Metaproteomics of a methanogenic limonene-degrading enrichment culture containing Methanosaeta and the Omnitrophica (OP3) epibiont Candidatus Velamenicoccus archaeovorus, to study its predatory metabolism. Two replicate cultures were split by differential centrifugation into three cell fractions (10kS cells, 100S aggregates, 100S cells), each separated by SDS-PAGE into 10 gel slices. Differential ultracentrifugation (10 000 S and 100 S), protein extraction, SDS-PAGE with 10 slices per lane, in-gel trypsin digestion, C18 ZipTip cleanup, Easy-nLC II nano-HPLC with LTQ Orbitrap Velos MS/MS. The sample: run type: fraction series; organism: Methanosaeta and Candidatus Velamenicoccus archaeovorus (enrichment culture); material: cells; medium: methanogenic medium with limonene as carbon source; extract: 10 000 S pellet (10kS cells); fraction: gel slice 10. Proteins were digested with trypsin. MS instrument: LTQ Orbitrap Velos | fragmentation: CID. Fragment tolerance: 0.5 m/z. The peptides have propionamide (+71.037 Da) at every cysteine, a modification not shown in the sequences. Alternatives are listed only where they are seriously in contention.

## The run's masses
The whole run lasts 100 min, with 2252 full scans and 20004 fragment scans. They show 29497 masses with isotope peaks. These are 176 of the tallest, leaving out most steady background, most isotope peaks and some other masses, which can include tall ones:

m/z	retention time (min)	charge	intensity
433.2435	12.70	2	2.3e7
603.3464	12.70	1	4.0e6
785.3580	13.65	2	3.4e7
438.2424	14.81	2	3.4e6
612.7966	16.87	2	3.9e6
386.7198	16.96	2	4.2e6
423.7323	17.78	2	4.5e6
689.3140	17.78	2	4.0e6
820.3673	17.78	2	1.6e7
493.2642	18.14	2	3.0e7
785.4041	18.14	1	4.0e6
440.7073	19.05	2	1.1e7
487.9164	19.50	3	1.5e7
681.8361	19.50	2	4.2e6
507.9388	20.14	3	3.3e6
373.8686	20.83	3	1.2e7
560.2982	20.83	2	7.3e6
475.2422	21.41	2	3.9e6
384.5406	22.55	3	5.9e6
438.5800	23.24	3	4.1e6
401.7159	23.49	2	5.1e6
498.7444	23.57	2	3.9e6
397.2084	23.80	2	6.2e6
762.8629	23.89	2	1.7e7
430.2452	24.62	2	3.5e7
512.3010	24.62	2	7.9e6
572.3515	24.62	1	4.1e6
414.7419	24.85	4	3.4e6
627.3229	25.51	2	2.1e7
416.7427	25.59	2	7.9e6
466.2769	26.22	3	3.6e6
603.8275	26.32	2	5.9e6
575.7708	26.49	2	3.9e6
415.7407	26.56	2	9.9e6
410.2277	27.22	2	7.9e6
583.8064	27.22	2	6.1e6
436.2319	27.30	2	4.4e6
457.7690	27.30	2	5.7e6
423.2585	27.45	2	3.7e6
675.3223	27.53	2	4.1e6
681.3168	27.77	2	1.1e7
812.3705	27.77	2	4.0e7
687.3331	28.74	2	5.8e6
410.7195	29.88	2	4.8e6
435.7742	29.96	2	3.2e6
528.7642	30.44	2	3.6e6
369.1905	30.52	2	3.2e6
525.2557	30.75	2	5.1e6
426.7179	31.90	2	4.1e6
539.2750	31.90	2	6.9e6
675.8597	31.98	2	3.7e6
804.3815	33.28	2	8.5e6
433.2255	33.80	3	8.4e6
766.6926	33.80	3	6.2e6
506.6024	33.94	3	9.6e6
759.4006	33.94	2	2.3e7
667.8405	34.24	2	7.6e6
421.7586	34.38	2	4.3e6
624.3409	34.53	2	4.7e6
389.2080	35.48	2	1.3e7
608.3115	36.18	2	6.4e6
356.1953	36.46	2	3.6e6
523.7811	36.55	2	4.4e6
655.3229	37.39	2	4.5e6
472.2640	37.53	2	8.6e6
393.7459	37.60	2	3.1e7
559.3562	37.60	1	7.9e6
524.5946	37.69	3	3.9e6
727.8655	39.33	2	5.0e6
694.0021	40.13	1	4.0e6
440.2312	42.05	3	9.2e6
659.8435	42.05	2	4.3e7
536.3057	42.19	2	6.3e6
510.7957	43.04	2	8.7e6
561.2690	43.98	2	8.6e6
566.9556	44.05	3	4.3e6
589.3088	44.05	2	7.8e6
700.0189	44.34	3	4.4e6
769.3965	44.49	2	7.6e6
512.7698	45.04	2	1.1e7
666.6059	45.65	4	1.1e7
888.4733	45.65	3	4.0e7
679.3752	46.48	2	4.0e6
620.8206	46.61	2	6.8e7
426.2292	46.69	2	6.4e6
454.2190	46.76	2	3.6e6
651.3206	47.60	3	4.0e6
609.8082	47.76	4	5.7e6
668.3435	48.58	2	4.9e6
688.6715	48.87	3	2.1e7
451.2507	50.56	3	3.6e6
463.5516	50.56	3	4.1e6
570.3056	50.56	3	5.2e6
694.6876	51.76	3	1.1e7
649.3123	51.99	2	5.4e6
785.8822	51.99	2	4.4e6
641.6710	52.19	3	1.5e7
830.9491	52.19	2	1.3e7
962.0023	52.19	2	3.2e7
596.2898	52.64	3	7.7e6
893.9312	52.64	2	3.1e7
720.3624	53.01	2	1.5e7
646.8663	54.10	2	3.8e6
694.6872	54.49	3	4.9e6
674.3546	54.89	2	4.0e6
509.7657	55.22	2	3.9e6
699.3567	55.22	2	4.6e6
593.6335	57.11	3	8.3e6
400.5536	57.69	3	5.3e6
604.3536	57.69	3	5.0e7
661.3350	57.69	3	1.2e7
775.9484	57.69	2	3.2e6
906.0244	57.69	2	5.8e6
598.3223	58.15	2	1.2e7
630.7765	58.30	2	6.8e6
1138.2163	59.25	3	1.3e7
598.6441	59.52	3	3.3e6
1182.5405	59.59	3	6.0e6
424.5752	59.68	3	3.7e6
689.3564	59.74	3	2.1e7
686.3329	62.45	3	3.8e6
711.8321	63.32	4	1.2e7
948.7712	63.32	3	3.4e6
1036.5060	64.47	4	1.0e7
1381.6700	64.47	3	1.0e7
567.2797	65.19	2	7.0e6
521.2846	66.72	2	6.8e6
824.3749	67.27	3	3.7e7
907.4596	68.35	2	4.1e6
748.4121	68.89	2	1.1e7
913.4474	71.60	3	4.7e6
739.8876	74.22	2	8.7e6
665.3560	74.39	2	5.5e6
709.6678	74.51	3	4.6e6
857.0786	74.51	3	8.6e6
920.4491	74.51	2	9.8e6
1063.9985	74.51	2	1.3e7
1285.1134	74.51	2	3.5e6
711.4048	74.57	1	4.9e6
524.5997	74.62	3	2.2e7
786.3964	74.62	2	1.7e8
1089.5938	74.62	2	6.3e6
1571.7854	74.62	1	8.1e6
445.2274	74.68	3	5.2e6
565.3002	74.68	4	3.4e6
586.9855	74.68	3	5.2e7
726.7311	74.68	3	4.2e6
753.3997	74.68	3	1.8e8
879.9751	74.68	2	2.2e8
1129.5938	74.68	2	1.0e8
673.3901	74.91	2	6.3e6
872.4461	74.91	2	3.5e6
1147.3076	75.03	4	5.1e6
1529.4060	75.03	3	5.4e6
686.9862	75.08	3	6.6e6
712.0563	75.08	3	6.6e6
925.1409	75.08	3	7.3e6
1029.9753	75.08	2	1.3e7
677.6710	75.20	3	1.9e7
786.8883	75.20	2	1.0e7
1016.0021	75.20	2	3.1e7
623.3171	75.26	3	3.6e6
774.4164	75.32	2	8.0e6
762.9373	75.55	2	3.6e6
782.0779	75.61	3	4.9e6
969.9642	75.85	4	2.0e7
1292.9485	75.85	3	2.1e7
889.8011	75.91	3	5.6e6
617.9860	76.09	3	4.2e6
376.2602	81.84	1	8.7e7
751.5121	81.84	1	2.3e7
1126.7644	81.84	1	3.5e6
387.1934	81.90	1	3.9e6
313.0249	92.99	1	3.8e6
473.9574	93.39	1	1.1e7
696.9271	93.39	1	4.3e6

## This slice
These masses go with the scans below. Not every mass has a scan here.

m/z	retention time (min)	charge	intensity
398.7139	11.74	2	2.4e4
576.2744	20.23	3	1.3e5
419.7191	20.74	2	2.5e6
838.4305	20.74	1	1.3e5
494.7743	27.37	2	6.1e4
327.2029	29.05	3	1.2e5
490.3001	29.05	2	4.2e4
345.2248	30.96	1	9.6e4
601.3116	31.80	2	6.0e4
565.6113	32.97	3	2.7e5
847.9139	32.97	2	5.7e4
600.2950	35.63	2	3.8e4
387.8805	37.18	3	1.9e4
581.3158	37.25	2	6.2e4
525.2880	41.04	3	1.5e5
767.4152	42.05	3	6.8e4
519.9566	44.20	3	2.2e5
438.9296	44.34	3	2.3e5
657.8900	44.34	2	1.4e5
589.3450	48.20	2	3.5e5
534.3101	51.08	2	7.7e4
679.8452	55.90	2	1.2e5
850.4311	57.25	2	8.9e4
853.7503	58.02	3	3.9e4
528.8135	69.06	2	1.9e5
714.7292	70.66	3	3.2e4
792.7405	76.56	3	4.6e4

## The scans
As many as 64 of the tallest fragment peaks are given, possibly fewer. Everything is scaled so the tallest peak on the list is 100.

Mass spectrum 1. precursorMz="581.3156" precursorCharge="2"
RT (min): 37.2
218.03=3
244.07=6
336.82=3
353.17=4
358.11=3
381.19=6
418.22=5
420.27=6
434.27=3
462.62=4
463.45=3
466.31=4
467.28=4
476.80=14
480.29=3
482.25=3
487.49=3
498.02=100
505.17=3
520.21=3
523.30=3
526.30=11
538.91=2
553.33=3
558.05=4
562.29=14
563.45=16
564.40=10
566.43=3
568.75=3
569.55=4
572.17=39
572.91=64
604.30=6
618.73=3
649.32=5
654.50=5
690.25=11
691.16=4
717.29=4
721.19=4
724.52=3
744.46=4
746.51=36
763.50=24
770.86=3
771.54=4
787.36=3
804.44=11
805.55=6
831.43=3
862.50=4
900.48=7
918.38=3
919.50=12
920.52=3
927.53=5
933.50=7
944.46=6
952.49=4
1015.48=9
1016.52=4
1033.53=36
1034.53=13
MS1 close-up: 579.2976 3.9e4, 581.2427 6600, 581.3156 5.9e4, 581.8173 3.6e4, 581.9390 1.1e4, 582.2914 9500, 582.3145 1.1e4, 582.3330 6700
Match: KNDSLWSIAK
Confidence in the match: 0.99
Identified fragments: 572.17 precursor-H2O(2+), 1033.53 y9, 1034.53 y9+i, 919.50 y8, 804.44 y7, 1015.48 b9, 604.30 y5, 944.46 b8, 805.55 y7+i, 418.22 y4, 927.53 b8-NH3, 744.46 b6, 920.52 y8+i, 358.11 b3, 831.43 b7

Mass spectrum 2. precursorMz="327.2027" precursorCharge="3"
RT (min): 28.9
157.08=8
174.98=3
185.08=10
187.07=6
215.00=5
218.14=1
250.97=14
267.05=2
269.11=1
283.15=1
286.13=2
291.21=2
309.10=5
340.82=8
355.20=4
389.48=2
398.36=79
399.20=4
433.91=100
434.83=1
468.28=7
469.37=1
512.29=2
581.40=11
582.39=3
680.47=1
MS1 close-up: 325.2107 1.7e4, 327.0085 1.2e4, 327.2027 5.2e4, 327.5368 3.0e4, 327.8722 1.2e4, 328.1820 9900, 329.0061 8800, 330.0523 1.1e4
Match: IADVLIHAK
Confidence in the match: 0.99
Identified fragments: 433.91 y8(2+), 398.36 y7(2+), 581.40 y5, 185.08 b2, 340.82 y6(2+), 157.08 a2 or y4(3+), 468.28 y4, 355.20 y3, 582.39 y5+i, 291.21 y5(2+), 512.29 b5, 680.47 y6, 218.14 y2, 469.37 y4+i

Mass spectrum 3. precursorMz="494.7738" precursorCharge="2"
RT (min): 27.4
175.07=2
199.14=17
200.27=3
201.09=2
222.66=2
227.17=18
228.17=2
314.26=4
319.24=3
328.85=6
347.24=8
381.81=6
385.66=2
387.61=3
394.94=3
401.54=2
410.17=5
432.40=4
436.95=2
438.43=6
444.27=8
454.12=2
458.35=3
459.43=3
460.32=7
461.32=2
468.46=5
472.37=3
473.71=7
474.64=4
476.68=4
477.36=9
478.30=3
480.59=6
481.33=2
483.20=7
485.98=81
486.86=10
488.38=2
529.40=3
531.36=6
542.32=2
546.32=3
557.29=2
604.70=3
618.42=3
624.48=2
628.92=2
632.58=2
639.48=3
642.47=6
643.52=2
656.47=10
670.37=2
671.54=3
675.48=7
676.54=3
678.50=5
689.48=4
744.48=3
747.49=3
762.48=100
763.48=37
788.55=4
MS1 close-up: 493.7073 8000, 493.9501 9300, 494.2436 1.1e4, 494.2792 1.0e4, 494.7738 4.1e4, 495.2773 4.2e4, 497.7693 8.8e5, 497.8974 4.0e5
Match: LISGSALGDR
Confidence in the match: 0.99
Identified fragments: 762.48 y8, 485.98 precursor-H2O(2+), 763.48 y8+i, 227.17 b2, 199.14 a2, 347.24 y3, 460.32 y4, 675.48 y7, 531.36 y5, 642.47 b7, 314.26 b3, 618.42 y6, 458.35 b5, 676.54 y7+i, 529.40 b6, 744.48 y8-H2O, 643.52 b7+i, 624.48 b7-H2O, 461.32 y4+i

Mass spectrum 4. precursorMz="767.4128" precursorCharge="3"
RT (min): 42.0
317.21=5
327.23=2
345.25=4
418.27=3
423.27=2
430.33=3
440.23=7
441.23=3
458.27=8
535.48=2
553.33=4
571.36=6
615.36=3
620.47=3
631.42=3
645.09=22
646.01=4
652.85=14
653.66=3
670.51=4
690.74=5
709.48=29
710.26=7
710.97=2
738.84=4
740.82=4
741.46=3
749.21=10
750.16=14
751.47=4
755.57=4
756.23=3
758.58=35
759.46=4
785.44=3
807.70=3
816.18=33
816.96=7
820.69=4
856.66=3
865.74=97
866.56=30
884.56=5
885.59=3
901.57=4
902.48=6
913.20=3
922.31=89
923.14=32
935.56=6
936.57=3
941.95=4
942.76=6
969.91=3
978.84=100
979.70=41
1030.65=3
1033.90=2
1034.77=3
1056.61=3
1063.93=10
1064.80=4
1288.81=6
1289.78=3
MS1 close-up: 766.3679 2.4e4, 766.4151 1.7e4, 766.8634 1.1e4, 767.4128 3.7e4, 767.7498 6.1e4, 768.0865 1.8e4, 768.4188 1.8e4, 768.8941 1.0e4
Match: SSGILIVDVKPQKDAESDAISK
Confidence in the match: 0.99
Identified fragments: 978.84 y18(2+), 865.74 y16(2+), 922.31 y17(2+), 758.58 y14(2+), 816.18 y15(2+), 645.09 y12(2+), 652.85 y18(3+), 749.21 y7, 1063.93 y20(2+), 458.27 b5, 571.36 b6, 1288.81 y12, 935.56 y9, 345.25 b4, 670.51 b7, 620.47 y6, 418.27 y4, 785.44 b8, 1289.78 y12+i, 936.57 y9+i, 327.23 b4-H2O

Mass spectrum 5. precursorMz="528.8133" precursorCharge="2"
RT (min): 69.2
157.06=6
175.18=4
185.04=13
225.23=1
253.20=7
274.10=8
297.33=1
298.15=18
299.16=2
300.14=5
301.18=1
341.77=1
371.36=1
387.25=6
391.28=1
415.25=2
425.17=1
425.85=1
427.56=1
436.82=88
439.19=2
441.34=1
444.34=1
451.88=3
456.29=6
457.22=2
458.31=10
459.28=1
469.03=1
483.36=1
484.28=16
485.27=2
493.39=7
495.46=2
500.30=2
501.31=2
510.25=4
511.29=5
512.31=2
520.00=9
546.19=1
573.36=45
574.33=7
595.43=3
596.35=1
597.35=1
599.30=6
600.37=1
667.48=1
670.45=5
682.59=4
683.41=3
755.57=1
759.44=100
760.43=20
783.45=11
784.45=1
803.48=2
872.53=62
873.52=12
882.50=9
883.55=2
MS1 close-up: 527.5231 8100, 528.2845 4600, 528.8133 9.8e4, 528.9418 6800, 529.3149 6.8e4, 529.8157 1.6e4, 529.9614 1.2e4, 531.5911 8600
Match: ALLWDALVR
Confidence in the match: 0.99
Identified fragments: 759.44 y6, 436.82 y7(2+), 872.53 y7, 573.36 y5, 760.43 y6+i, 298.15 b3, 484.28 b4, 185.04 b2, 873.52 y7+i, 783.45 b7, 458.31 y4, 882.50 b8, 520.00 precursor-H2O(2+), 274.10 y2, 574.33 y5+i, 493.39 y8(2+), 599.30 b5, 456.29 a4, 387.25 y3, 670.45 b6, 175.18 y1, 883.55 b8+i, 485.27 b4+i, 459.28 y4+i, 784.45 b7+i, 600.37 b5+i

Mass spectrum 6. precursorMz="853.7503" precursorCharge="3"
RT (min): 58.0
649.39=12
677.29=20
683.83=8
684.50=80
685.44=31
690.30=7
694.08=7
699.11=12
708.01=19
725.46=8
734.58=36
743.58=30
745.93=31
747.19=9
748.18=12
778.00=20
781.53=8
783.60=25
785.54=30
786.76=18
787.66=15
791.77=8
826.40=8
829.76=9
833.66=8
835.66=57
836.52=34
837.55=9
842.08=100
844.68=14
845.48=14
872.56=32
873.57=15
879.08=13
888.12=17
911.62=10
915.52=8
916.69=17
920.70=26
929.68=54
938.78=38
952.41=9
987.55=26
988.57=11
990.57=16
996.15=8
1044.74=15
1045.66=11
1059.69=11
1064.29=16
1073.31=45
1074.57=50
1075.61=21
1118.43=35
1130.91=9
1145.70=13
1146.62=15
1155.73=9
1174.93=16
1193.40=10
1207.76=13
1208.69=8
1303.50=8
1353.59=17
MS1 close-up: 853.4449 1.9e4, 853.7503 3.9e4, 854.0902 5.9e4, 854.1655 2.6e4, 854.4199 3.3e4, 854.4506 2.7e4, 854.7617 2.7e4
Match: VSLDPLRSGDDTGTASDSTPIDALR
Confidence in the match: 0.90
Identified fragments: 684.50 y6, 835.66 b17-H2O(2+), 929.68 b19-H2O(2+), 1074.57 y10, 1073.31 y21(2+), 938.78 b19(2+), 734.58 b15-H2O(2+), 872.56 y8, 685.44 y6+i, 785.54 y7, 743.58 b15(2+), 987.55 y9, 1075.61 y10+i, 708.01 b14(2+), 888.12 b18(2+), 873.57 y8+i, 844.68 b17(2+), 1145.70 y11, 879.08 b18-H2O(2+), 988.57 y9+i, 1193.40 b24(2+), 1130.91 y22(2+), 1155.73 b11, 781.53 b7, 694.08 y14-H2O(2+)

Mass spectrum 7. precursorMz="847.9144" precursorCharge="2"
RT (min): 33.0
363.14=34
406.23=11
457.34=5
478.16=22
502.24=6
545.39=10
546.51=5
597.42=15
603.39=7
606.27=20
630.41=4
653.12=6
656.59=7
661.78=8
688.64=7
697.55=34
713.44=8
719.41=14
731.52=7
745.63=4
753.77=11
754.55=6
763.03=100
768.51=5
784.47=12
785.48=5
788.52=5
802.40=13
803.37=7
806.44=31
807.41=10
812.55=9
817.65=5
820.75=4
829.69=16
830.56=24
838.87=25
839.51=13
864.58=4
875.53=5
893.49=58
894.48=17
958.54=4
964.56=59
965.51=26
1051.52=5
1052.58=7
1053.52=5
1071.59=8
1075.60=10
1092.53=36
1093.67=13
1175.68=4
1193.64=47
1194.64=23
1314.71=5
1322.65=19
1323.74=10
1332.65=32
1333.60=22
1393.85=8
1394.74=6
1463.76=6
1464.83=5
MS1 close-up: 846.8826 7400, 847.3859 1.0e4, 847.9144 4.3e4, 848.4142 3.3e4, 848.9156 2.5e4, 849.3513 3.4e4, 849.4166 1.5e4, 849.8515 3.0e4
Match: AVMAETQASSLKDMGR
Confidence in the match: 0.99
Identified fragments: 763.03 y14(2+), 964.56 y9, 893.49 y8, 1193.64 y11, 1092.53 y10, 697.55 y13(2+), 363.14 y3, 1332.65 b13, 806.44 y7, 965.51 y9+i, 838.87 precursor-H2O(2+), 1194.64 y11+i, 478.16 y4, 1333.60 b13+i, 606.27 y5, 1322.65 y12, 894.48 y8+i, 597.42 y11(2+), 719.41 y6, 1093.67 y10+i, 802.40 b8, 784.47 b8-H2O, 1323.74 y12+i, 807.41 y7+i, 1075.60 y10-NH3, 812.55 y15(2+), 1393.85 y13, 1071.59 b11-H2O, 661.78 y12(2+), 713.44 b7-H2O, 803.37 b8+i, 603.39 b6, 1394.74 y13+i, 1463.76 b14, 502.24 b5, 875.53 y8-H2O, 788.52 y7-H2O, 1314.71 b13-H2O, 1464.83 b14+i, 1175.68 y11-H2O, 958.54 b10-H2O

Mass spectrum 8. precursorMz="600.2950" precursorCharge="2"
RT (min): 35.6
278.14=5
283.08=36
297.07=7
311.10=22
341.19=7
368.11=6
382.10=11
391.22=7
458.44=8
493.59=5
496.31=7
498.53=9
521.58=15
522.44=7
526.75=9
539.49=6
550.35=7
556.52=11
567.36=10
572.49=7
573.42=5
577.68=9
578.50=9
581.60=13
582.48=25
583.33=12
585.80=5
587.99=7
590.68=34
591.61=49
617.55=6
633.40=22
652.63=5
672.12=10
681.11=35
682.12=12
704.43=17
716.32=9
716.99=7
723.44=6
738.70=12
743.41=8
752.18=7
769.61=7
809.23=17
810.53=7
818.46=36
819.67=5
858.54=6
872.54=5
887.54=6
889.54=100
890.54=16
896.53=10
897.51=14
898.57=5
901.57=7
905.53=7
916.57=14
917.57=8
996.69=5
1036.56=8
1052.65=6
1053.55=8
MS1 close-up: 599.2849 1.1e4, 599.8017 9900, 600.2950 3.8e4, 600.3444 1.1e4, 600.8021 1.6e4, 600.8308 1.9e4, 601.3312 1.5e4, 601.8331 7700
Match: FYANANQIMK
Confidence in the match: 0.99
Identified fragments: 889.54 y8, 591.61 precursor-H2O(2+), 818.46 y7, 283.08 a2, 681.11 b6, 633.40 y5, 311.10 b2, 704.43 y6, 809.23 b7, 890.54 y8+i, 682.12 b6+i, 382.10 b3, 567.36 b5, 526.75 y9(2+), 1036.56 b9-NH3, 1053.55 b9, 550.35 b5-NH3, 496.31 b4, 391.22 y3, 905.53 b8-NH3, 1052.65 y9, 872.54 y8-NH3, 278.14 y2

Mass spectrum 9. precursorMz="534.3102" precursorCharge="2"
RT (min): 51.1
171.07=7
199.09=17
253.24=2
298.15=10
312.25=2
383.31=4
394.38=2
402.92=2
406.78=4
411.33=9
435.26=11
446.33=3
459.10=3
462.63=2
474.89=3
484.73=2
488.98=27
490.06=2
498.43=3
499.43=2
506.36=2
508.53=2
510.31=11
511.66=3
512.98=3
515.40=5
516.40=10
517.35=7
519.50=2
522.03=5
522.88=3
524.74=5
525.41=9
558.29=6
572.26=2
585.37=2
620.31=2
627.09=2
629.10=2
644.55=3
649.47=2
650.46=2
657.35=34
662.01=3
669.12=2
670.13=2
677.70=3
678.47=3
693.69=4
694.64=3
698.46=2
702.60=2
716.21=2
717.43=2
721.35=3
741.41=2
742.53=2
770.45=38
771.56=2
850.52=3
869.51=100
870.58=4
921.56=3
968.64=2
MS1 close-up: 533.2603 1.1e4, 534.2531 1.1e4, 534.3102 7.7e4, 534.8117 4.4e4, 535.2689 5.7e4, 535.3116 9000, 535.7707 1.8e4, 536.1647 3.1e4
Match: VVVLFYEAK
Confidence in the match: 0.99
Identified fragments: 869.51 y7, 770.45 y6, 657.35 y5, 199.09 b2, 510.31 y4, 435.26 y7(2+), 298.15 b3, 411.33 b4, 525.41 precursor-H2O(2+), 383.31 a4, 870.58 y7+i, 850.52 b7, 921.56 b8, 771.56 y6+i

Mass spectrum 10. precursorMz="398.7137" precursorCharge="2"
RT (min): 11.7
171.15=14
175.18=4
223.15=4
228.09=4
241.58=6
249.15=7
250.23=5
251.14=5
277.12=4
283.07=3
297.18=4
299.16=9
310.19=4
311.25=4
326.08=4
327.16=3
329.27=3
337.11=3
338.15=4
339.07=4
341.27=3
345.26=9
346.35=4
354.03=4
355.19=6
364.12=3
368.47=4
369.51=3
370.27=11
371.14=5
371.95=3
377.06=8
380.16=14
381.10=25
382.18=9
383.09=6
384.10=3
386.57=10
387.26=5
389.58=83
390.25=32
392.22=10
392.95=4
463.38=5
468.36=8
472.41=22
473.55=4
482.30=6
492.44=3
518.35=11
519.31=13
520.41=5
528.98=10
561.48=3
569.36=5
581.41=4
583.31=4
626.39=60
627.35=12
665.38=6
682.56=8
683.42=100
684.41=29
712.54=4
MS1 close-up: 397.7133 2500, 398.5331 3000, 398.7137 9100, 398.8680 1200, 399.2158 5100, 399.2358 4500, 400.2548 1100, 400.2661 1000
Match: IGGTGTYK
Confidence in the match: 0.99
Identified fragments: 683.42 y7, 389.58 precursor-H2O(2+), 626.39 y6, 684.41 y7+i, 171.15 b2, 627.35 y6+i, 468.36 y4, 665.38 y7-H2O, 569.36 y5, 311.25 b4-H2O, 310.19 y2, 329.27 b4

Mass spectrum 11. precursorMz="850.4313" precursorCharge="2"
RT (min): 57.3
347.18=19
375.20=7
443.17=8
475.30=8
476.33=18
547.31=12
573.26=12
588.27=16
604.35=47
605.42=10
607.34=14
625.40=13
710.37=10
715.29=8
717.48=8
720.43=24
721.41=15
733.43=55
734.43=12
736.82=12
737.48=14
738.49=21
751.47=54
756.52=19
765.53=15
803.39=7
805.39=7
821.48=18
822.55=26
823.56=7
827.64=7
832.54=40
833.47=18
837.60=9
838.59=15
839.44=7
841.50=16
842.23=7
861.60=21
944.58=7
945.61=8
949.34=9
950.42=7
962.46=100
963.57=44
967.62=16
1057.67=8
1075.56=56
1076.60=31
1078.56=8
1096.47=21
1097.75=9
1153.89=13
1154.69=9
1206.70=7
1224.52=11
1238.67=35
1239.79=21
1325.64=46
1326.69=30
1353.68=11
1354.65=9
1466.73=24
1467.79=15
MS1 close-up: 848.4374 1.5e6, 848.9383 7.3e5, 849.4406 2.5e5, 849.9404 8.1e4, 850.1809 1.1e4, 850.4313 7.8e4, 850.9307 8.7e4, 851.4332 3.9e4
Match: GIGFSYLTQEGAEISK
Confidence in the match: 0.99
Identified fragments: 962.46 y9, 1075.56 y10, 733.43 y7, 604.35 y6, 1325.64 y12, 963.57 y9+i, 1238.67 y11, 1076.60 y10+i, 1326.69 y12+i, 720.43 b7-H2O, 1466.73 b14, 738.49 b7, 1239.79 y11+i, 1096.47 b10, 861.60 y8, 347.18 y3 or a4, 756.52 y14-H2O(2+), 476.33 y4, 821.48 b8-H2O, 841.50 precursor-H2O(2+), 967.62 b9, 1467.79 b14+i, 765.53 y14(2+), 721.41 b7-H2O+i, 607.34 b6-H2O, 625.40 b6, 736.82 y13(2+), 547.31 y5, 734.43 y7+i, 1224.52 b12, 1353.68 b13, 605.42 y6+i, 710.37 a7, 1354.65 b13+i, 1078.56 b10-H2O, 1057.67 y10-H2O, 715.29 y7-H2O, 945.61 y9-NH3, 944.58 y9-H2O, 375.20 b4, 842.23 precursor-NH3(2+), 1206.70 b12-H2O, 839.44 b8

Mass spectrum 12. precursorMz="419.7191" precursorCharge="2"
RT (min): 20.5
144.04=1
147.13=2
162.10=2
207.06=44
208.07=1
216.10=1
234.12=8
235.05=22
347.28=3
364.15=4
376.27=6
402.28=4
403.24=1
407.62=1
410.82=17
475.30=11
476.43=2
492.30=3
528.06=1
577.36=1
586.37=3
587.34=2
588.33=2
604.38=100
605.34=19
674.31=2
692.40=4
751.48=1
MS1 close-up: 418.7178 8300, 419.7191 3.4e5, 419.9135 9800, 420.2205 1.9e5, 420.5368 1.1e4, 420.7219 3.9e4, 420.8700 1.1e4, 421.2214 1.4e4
Match: SFEQISK
Confidence in the match: 0.99
Identified fragments: 604.38 y5, 207.06 a2, 235.05 b2, 605.34 b5, 410.82 precursor-H2O(2+), 475.30 y4, 234.12 y2, 376.27 y6(2+), 692.40 b6, 364.15 b3, 347.28 y3, 492.30 b4, 586.37 y5-H2O, 476.43 y4+i, 147.13 y1, 674.31 b6-H2O

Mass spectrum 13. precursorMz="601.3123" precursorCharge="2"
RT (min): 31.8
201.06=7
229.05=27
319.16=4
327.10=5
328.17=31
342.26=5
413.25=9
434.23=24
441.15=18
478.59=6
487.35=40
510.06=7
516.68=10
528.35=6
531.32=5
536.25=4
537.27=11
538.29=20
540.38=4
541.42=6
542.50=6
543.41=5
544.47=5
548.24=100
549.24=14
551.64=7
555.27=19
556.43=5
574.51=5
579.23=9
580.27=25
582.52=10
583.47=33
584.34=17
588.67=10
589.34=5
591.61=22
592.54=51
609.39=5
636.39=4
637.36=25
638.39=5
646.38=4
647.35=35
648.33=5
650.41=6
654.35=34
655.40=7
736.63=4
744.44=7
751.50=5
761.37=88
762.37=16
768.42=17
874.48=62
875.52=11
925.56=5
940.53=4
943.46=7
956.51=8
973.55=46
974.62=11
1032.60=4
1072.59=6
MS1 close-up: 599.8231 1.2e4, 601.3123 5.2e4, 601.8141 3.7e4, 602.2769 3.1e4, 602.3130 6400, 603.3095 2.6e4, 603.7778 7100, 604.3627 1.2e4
Match: VEVLNVNN[+0.9840]GSR
Confidence in the match: 0.98
Identified fragments: 548.24 y5, 761.37 y7, 874.48 y8, 592.54 precursor-H2O(2+), 973.55 y9, 487.35 y9(2+), 647.35 y6, 654.35 b6, 328.17 b3, 229.05 b2, 637.36 b6-NH3, 434.23 y4, 538.29 b5-NH3, 555.27 b5, 441.15 b4, 768.42 b7, 762.37 y7+i, 549.24 y5+i, 974.62 y9+i, 537.27 b5-H2O, 875.52 y8+i, 413.25 a4, 956.51 y9-NH3, 201.06 a2, 655.40 b6+i, 556.43 b5+i, 751.50 b7-NH3, 638.39 b6-NH3+i, 648.33 y6+i, 636.39 b6-H2O, 319.16 y3, 940.53 b9

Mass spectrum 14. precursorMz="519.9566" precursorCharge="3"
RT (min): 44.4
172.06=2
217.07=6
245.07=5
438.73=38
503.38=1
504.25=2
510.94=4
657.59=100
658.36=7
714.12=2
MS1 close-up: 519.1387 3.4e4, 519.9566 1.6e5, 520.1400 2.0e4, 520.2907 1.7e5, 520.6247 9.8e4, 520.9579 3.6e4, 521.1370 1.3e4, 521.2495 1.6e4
Match: MIPEADKTELGIIK
Confidence in the match: 0.60
Other contenders: something unlisted (0.40)
Identified fragments: 657.59 y12(2+), 438.73 y12(3+), 217.07 a2, 245.07 b2, 714.12 y13(2+)

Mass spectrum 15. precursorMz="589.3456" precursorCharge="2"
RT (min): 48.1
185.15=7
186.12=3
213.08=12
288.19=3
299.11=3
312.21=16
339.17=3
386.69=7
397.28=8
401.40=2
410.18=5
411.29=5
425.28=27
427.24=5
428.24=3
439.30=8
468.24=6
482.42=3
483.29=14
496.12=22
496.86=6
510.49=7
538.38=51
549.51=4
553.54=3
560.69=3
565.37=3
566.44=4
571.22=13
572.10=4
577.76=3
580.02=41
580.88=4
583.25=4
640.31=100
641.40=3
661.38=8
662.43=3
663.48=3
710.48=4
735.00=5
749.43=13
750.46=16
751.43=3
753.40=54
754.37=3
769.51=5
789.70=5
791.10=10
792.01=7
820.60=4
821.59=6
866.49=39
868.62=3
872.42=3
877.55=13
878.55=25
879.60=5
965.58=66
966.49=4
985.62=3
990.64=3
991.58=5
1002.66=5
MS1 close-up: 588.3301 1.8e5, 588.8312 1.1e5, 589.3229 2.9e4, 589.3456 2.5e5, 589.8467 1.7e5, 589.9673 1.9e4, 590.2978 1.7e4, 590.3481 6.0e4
Match: LVVLIGDGTYK
Confidence in the match: 0.99
Identified fragments: 640.31 y6, 965.58 y9, 753.40 y7, 538.38 b5, 580.02 precursor-H2O(2+), 866.49 y8, 425.28 b4, 312.21 b3, 750.46 b8-NH3, 483.29 y9(2+), 749.43 b8-H2O, 213.08 b2, 397.28 a4, 185.15 a2, 468.24 y4, 411.29 y3, 966.49 y9+i, 710.48 b7, 583.25 y5, 641.40 y6+i, 751.43 b8-NH3+i, 754.37 y7+i, 868.62 b9

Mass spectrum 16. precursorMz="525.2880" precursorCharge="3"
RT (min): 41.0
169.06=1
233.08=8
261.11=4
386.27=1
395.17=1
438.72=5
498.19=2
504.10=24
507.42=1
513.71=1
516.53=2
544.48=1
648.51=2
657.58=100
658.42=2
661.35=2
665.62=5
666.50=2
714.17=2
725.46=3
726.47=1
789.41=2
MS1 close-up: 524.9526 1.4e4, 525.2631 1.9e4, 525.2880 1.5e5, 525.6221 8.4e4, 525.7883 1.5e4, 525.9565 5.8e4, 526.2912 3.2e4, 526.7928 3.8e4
Match: M[+15.9949]IPEADKTELGIIK
Confidence in the match: 0.90
Identified fragments: 657.58 y12(2+), 233.08 a2, 438.72 y12(3+), 261.11 b2, 516.53 b9(2+)

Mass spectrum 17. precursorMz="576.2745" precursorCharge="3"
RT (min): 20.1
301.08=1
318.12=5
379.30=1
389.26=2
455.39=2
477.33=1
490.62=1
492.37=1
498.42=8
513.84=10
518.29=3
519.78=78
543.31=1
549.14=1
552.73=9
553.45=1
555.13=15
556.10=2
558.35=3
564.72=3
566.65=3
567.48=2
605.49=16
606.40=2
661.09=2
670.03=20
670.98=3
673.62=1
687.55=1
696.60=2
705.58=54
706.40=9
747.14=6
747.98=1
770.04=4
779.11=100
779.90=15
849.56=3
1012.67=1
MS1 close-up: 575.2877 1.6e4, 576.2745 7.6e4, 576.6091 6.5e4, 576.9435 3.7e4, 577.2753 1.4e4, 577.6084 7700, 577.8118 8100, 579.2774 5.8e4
Match: AVM[+15.9949]AETQASSLKDM[+15.9949]GR
Confidence in the match: 0.99
Identified fragments: 779.11 y14(2+), 519.78 y14(3+), 705.58 y13(2+), 670.03 y12(2+), 605.49 y11(2+), 555.13 y10(2+), 513.84 y14-H2O(3+), 552.73 y15(3+), 747.14 b7, 318.12 b3, 770.04 y14-H2O(2+), 518.29 b5, 747.98 b7+i

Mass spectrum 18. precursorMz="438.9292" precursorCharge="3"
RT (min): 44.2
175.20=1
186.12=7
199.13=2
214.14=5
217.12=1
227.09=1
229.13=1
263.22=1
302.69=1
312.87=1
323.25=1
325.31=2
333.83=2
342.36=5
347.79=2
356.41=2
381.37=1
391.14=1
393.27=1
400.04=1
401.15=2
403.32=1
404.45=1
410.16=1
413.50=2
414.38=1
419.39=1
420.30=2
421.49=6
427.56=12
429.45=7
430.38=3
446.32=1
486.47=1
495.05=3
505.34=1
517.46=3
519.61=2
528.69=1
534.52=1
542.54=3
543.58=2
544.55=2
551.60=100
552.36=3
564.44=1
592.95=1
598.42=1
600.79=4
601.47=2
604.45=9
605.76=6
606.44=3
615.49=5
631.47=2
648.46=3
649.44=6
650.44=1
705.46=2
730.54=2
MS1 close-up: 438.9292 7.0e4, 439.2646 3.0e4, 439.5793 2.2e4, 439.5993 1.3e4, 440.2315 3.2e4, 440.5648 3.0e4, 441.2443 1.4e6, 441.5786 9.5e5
Match: NVIRDISATVVK
Confidence in the match: 0.99
Identified fragments: 551.60 y10(2+), 604.45 y6, 186.12 a2, 214.14 b2, 495.05 y9(2+), 517.46 y5, 356.41 b6(2+)

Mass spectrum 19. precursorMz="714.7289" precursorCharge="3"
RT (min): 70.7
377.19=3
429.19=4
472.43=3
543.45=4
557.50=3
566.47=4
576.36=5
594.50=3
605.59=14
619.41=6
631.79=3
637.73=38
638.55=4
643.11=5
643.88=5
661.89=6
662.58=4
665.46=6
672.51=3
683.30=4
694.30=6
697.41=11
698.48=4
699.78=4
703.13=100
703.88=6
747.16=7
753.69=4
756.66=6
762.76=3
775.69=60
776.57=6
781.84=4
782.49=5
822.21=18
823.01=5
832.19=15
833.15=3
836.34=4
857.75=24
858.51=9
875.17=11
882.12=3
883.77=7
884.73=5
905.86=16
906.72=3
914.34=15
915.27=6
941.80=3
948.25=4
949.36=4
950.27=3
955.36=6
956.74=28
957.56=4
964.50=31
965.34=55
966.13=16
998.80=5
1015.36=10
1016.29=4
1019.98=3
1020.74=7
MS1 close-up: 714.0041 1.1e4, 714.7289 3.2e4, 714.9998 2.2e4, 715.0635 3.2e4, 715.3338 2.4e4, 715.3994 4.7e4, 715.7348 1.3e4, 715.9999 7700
Match: ITTLAMLEIAEDKVELGAPK
Confidence in the match: 0.65
Other contenders: something unlisted (0.35)
Identified fragments: 964.50 y18(2+), 956.74 y9, 857.75 y16(2+), 822.21 y15(2+), 914.34 y17(2+) or b17(2+), 1015.36 y19(2+), 429.19 b4, 957.56 y9+i

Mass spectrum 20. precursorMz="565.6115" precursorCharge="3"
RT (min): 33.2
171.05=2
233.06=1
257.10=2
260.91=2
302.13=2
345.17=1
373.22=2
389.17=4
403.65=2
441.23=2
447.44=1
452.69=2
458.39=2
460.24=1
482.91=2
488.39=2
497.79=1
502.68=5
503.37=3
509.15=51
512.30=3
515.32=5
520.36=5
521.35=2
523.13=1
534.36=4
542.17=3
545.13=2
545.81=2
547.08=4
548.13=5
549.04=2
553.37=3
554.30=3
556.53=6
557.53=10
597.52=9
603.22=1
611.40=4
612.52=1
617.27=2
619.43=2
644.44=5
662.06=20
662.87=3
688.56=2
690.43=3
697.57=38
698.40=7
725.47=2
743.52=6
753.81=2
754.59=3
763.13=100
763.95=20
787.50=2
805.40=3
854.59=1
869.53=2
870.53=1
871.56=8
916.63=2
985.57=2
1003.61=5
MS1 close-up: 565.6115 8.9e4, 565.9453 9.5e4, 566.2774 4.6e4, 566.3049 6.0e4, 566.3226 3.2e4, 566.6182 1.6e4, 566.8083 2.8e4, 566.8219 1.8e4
Same neutral mass as scan 7, at another charge and at about the same time. Shared peaks include scan 7's y11(2+), y12(2+), y13(2+) and y14(2+).
Match: AVMAETQASSLKDMGR
Confidence in the match: 0.99
Identified fragments: 763.13 y14(2+), 509.15 y14(3+), 697.57 y13(2+), 662.06 y12(2+), 597.52 y11(2+)

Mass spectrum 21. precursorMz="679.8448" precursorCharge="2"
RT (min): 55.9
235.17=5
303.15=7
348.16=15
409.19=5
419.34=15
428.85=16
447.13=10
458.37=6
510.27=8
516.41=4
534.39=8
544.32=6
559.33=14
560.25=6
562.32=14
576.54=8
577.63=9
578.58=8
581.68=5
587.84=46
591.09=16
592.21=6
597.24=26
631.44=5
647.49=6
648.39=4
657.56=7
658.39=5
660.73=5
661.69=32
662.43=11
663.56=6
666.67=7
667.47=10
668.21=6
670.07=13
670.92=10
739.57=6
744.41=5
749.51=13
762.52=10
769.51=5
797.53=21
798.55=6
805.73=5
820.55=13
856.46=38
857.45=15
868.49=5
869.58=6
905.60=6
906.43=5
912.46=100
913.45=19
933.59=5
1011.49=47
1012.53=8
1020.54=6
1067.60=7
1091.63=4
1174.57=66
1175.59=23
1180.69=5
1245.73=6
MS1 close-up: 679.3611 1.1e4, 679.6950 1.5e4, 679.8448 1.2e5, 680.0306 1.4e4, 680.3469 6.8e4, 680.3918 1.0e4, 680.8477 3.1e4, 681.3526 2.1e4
Match: IAYVDLSSTFDK
Confidence in the match: 0.99
Identified fragments: 912.46 y8, 1174.57 y10, 1011.49 y9, 587.84 y10(2+), 597.24 y5, 1175.59 y10+i, 797.53 y7, 913.45 y8+i, 348.16 b3, 419.34 a4, 562.32 b5, 447.13 b4, 762.52 b7, 534.39 a5, 510.27 y4, 1012.53 y9+i, 1245.73 y11, 798.55 y7+i, 544.32 b5-H2O, 744.41 b7-H2O, 409.19 y3

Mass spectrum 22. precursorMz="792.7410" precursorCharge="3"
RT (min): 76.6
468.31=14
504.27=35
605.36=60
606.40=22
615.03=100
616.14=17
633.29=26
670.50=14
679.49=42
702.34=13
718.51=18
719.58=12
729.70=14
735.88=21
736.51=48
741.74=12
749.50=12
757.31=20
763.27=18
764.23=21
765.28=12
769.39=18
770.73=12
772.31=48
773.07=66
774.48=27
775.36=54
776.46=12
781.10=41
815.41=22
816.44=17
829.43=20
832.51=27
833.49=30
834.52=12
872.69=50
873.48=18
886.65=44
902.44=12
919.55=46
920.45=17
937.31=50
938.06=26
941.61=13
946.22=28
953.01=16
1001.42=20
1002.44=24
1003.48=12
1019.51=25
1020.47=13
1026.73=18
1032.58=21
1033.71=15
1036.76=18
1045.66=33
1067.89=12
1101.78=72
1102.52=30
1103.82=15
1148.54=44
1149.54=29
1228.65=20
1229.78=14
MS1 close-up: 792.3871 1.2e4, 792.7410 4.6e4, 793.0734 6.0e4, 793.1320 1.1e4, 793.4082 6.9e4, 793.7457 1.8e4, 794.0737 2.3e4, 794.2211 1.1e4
Match: ENELFSIWEPVLSNLTSEIR
Confidence in the match: 0.99
Identified fragments: 615.03 y11(2+), 1101.78 b19(2+), 773.07 b13(2+), 605.36 y5, 937.31 b16(2+), 872.69 y15(2+), 772.31 y13(2+), 919.55 y8, 886.65 b15(2+), 1148.54 b9, 679.49 y12(2+), 504.27 y4, 833.49 b7, 1149.54 b9+i, 946.22 y16(2+), 832.51 y7, 633.29 b5, 1019.51 b8, 1002.44 b8-NH3 or y17(2+), 606.40 y5+i, 815.41 b7-H2O or y7-NH3, 1032.58 y9, 1228.65 y11, 718.51 y6, 920.45 y8+i, 1033.71 y9+i, 1229.78 y11+i, 702.34 b6-H2O, 1020.47 b8+i, 902.44 y8-NH3, 834.52 b7+i

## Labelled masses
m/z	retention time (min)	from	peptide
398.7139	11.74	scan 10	IGGTGTYK
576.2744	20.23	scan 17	AVM[+15.9949]AETQASSLKDM[+15.9949]GR
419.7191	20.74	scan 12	SFEQISK
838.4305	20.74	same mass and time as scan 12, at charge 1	SFEQISK
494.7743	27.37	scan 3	LISGSALGDR
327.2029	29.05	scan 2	IADVLIHAK
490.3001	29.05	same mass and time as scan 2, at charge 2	IADVLIHAK
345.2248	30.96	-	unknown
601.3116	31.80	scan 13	VEVLNVNN[+0.9840]GSR
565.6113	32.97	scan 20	AVMAETQASSLKDMGR
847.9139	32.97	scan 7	AVMAETQASSLKDMGR
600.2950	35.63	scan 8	FYANANQIMK
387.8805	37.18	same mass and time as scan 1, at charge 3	KNDSLWSIAK
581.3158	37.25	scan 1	KNDSLWSIAK
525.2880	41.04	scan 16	M[+15.9949]IPEADKTELGIIK
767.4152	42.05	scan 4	SSGILIVDVKPQKDAESDAISK
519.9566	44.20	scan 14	MIPEADKTELGIIK (uncertain)
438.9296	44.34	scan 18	NVIRDISATVVK
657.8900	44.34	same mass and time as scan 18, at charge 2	NVIRDISATVVK
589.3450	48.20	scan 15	LVVLIGDGTYK
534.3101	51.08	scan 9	VVVLFYEAK
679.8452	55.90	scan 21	IAYVDLSSTFDK
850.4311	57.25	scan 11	GIGFSYLTQEGAEISK
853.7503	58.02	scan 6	VSLDPLRSGDDTGTASDSTPIDALR
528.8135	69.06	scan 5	ALLWDALVR
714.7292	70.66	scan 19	ITTLAMLEIAEDKVELGAPK (uncertain)
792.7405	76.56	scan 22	ENELFSIWEPVLSNLTSEIR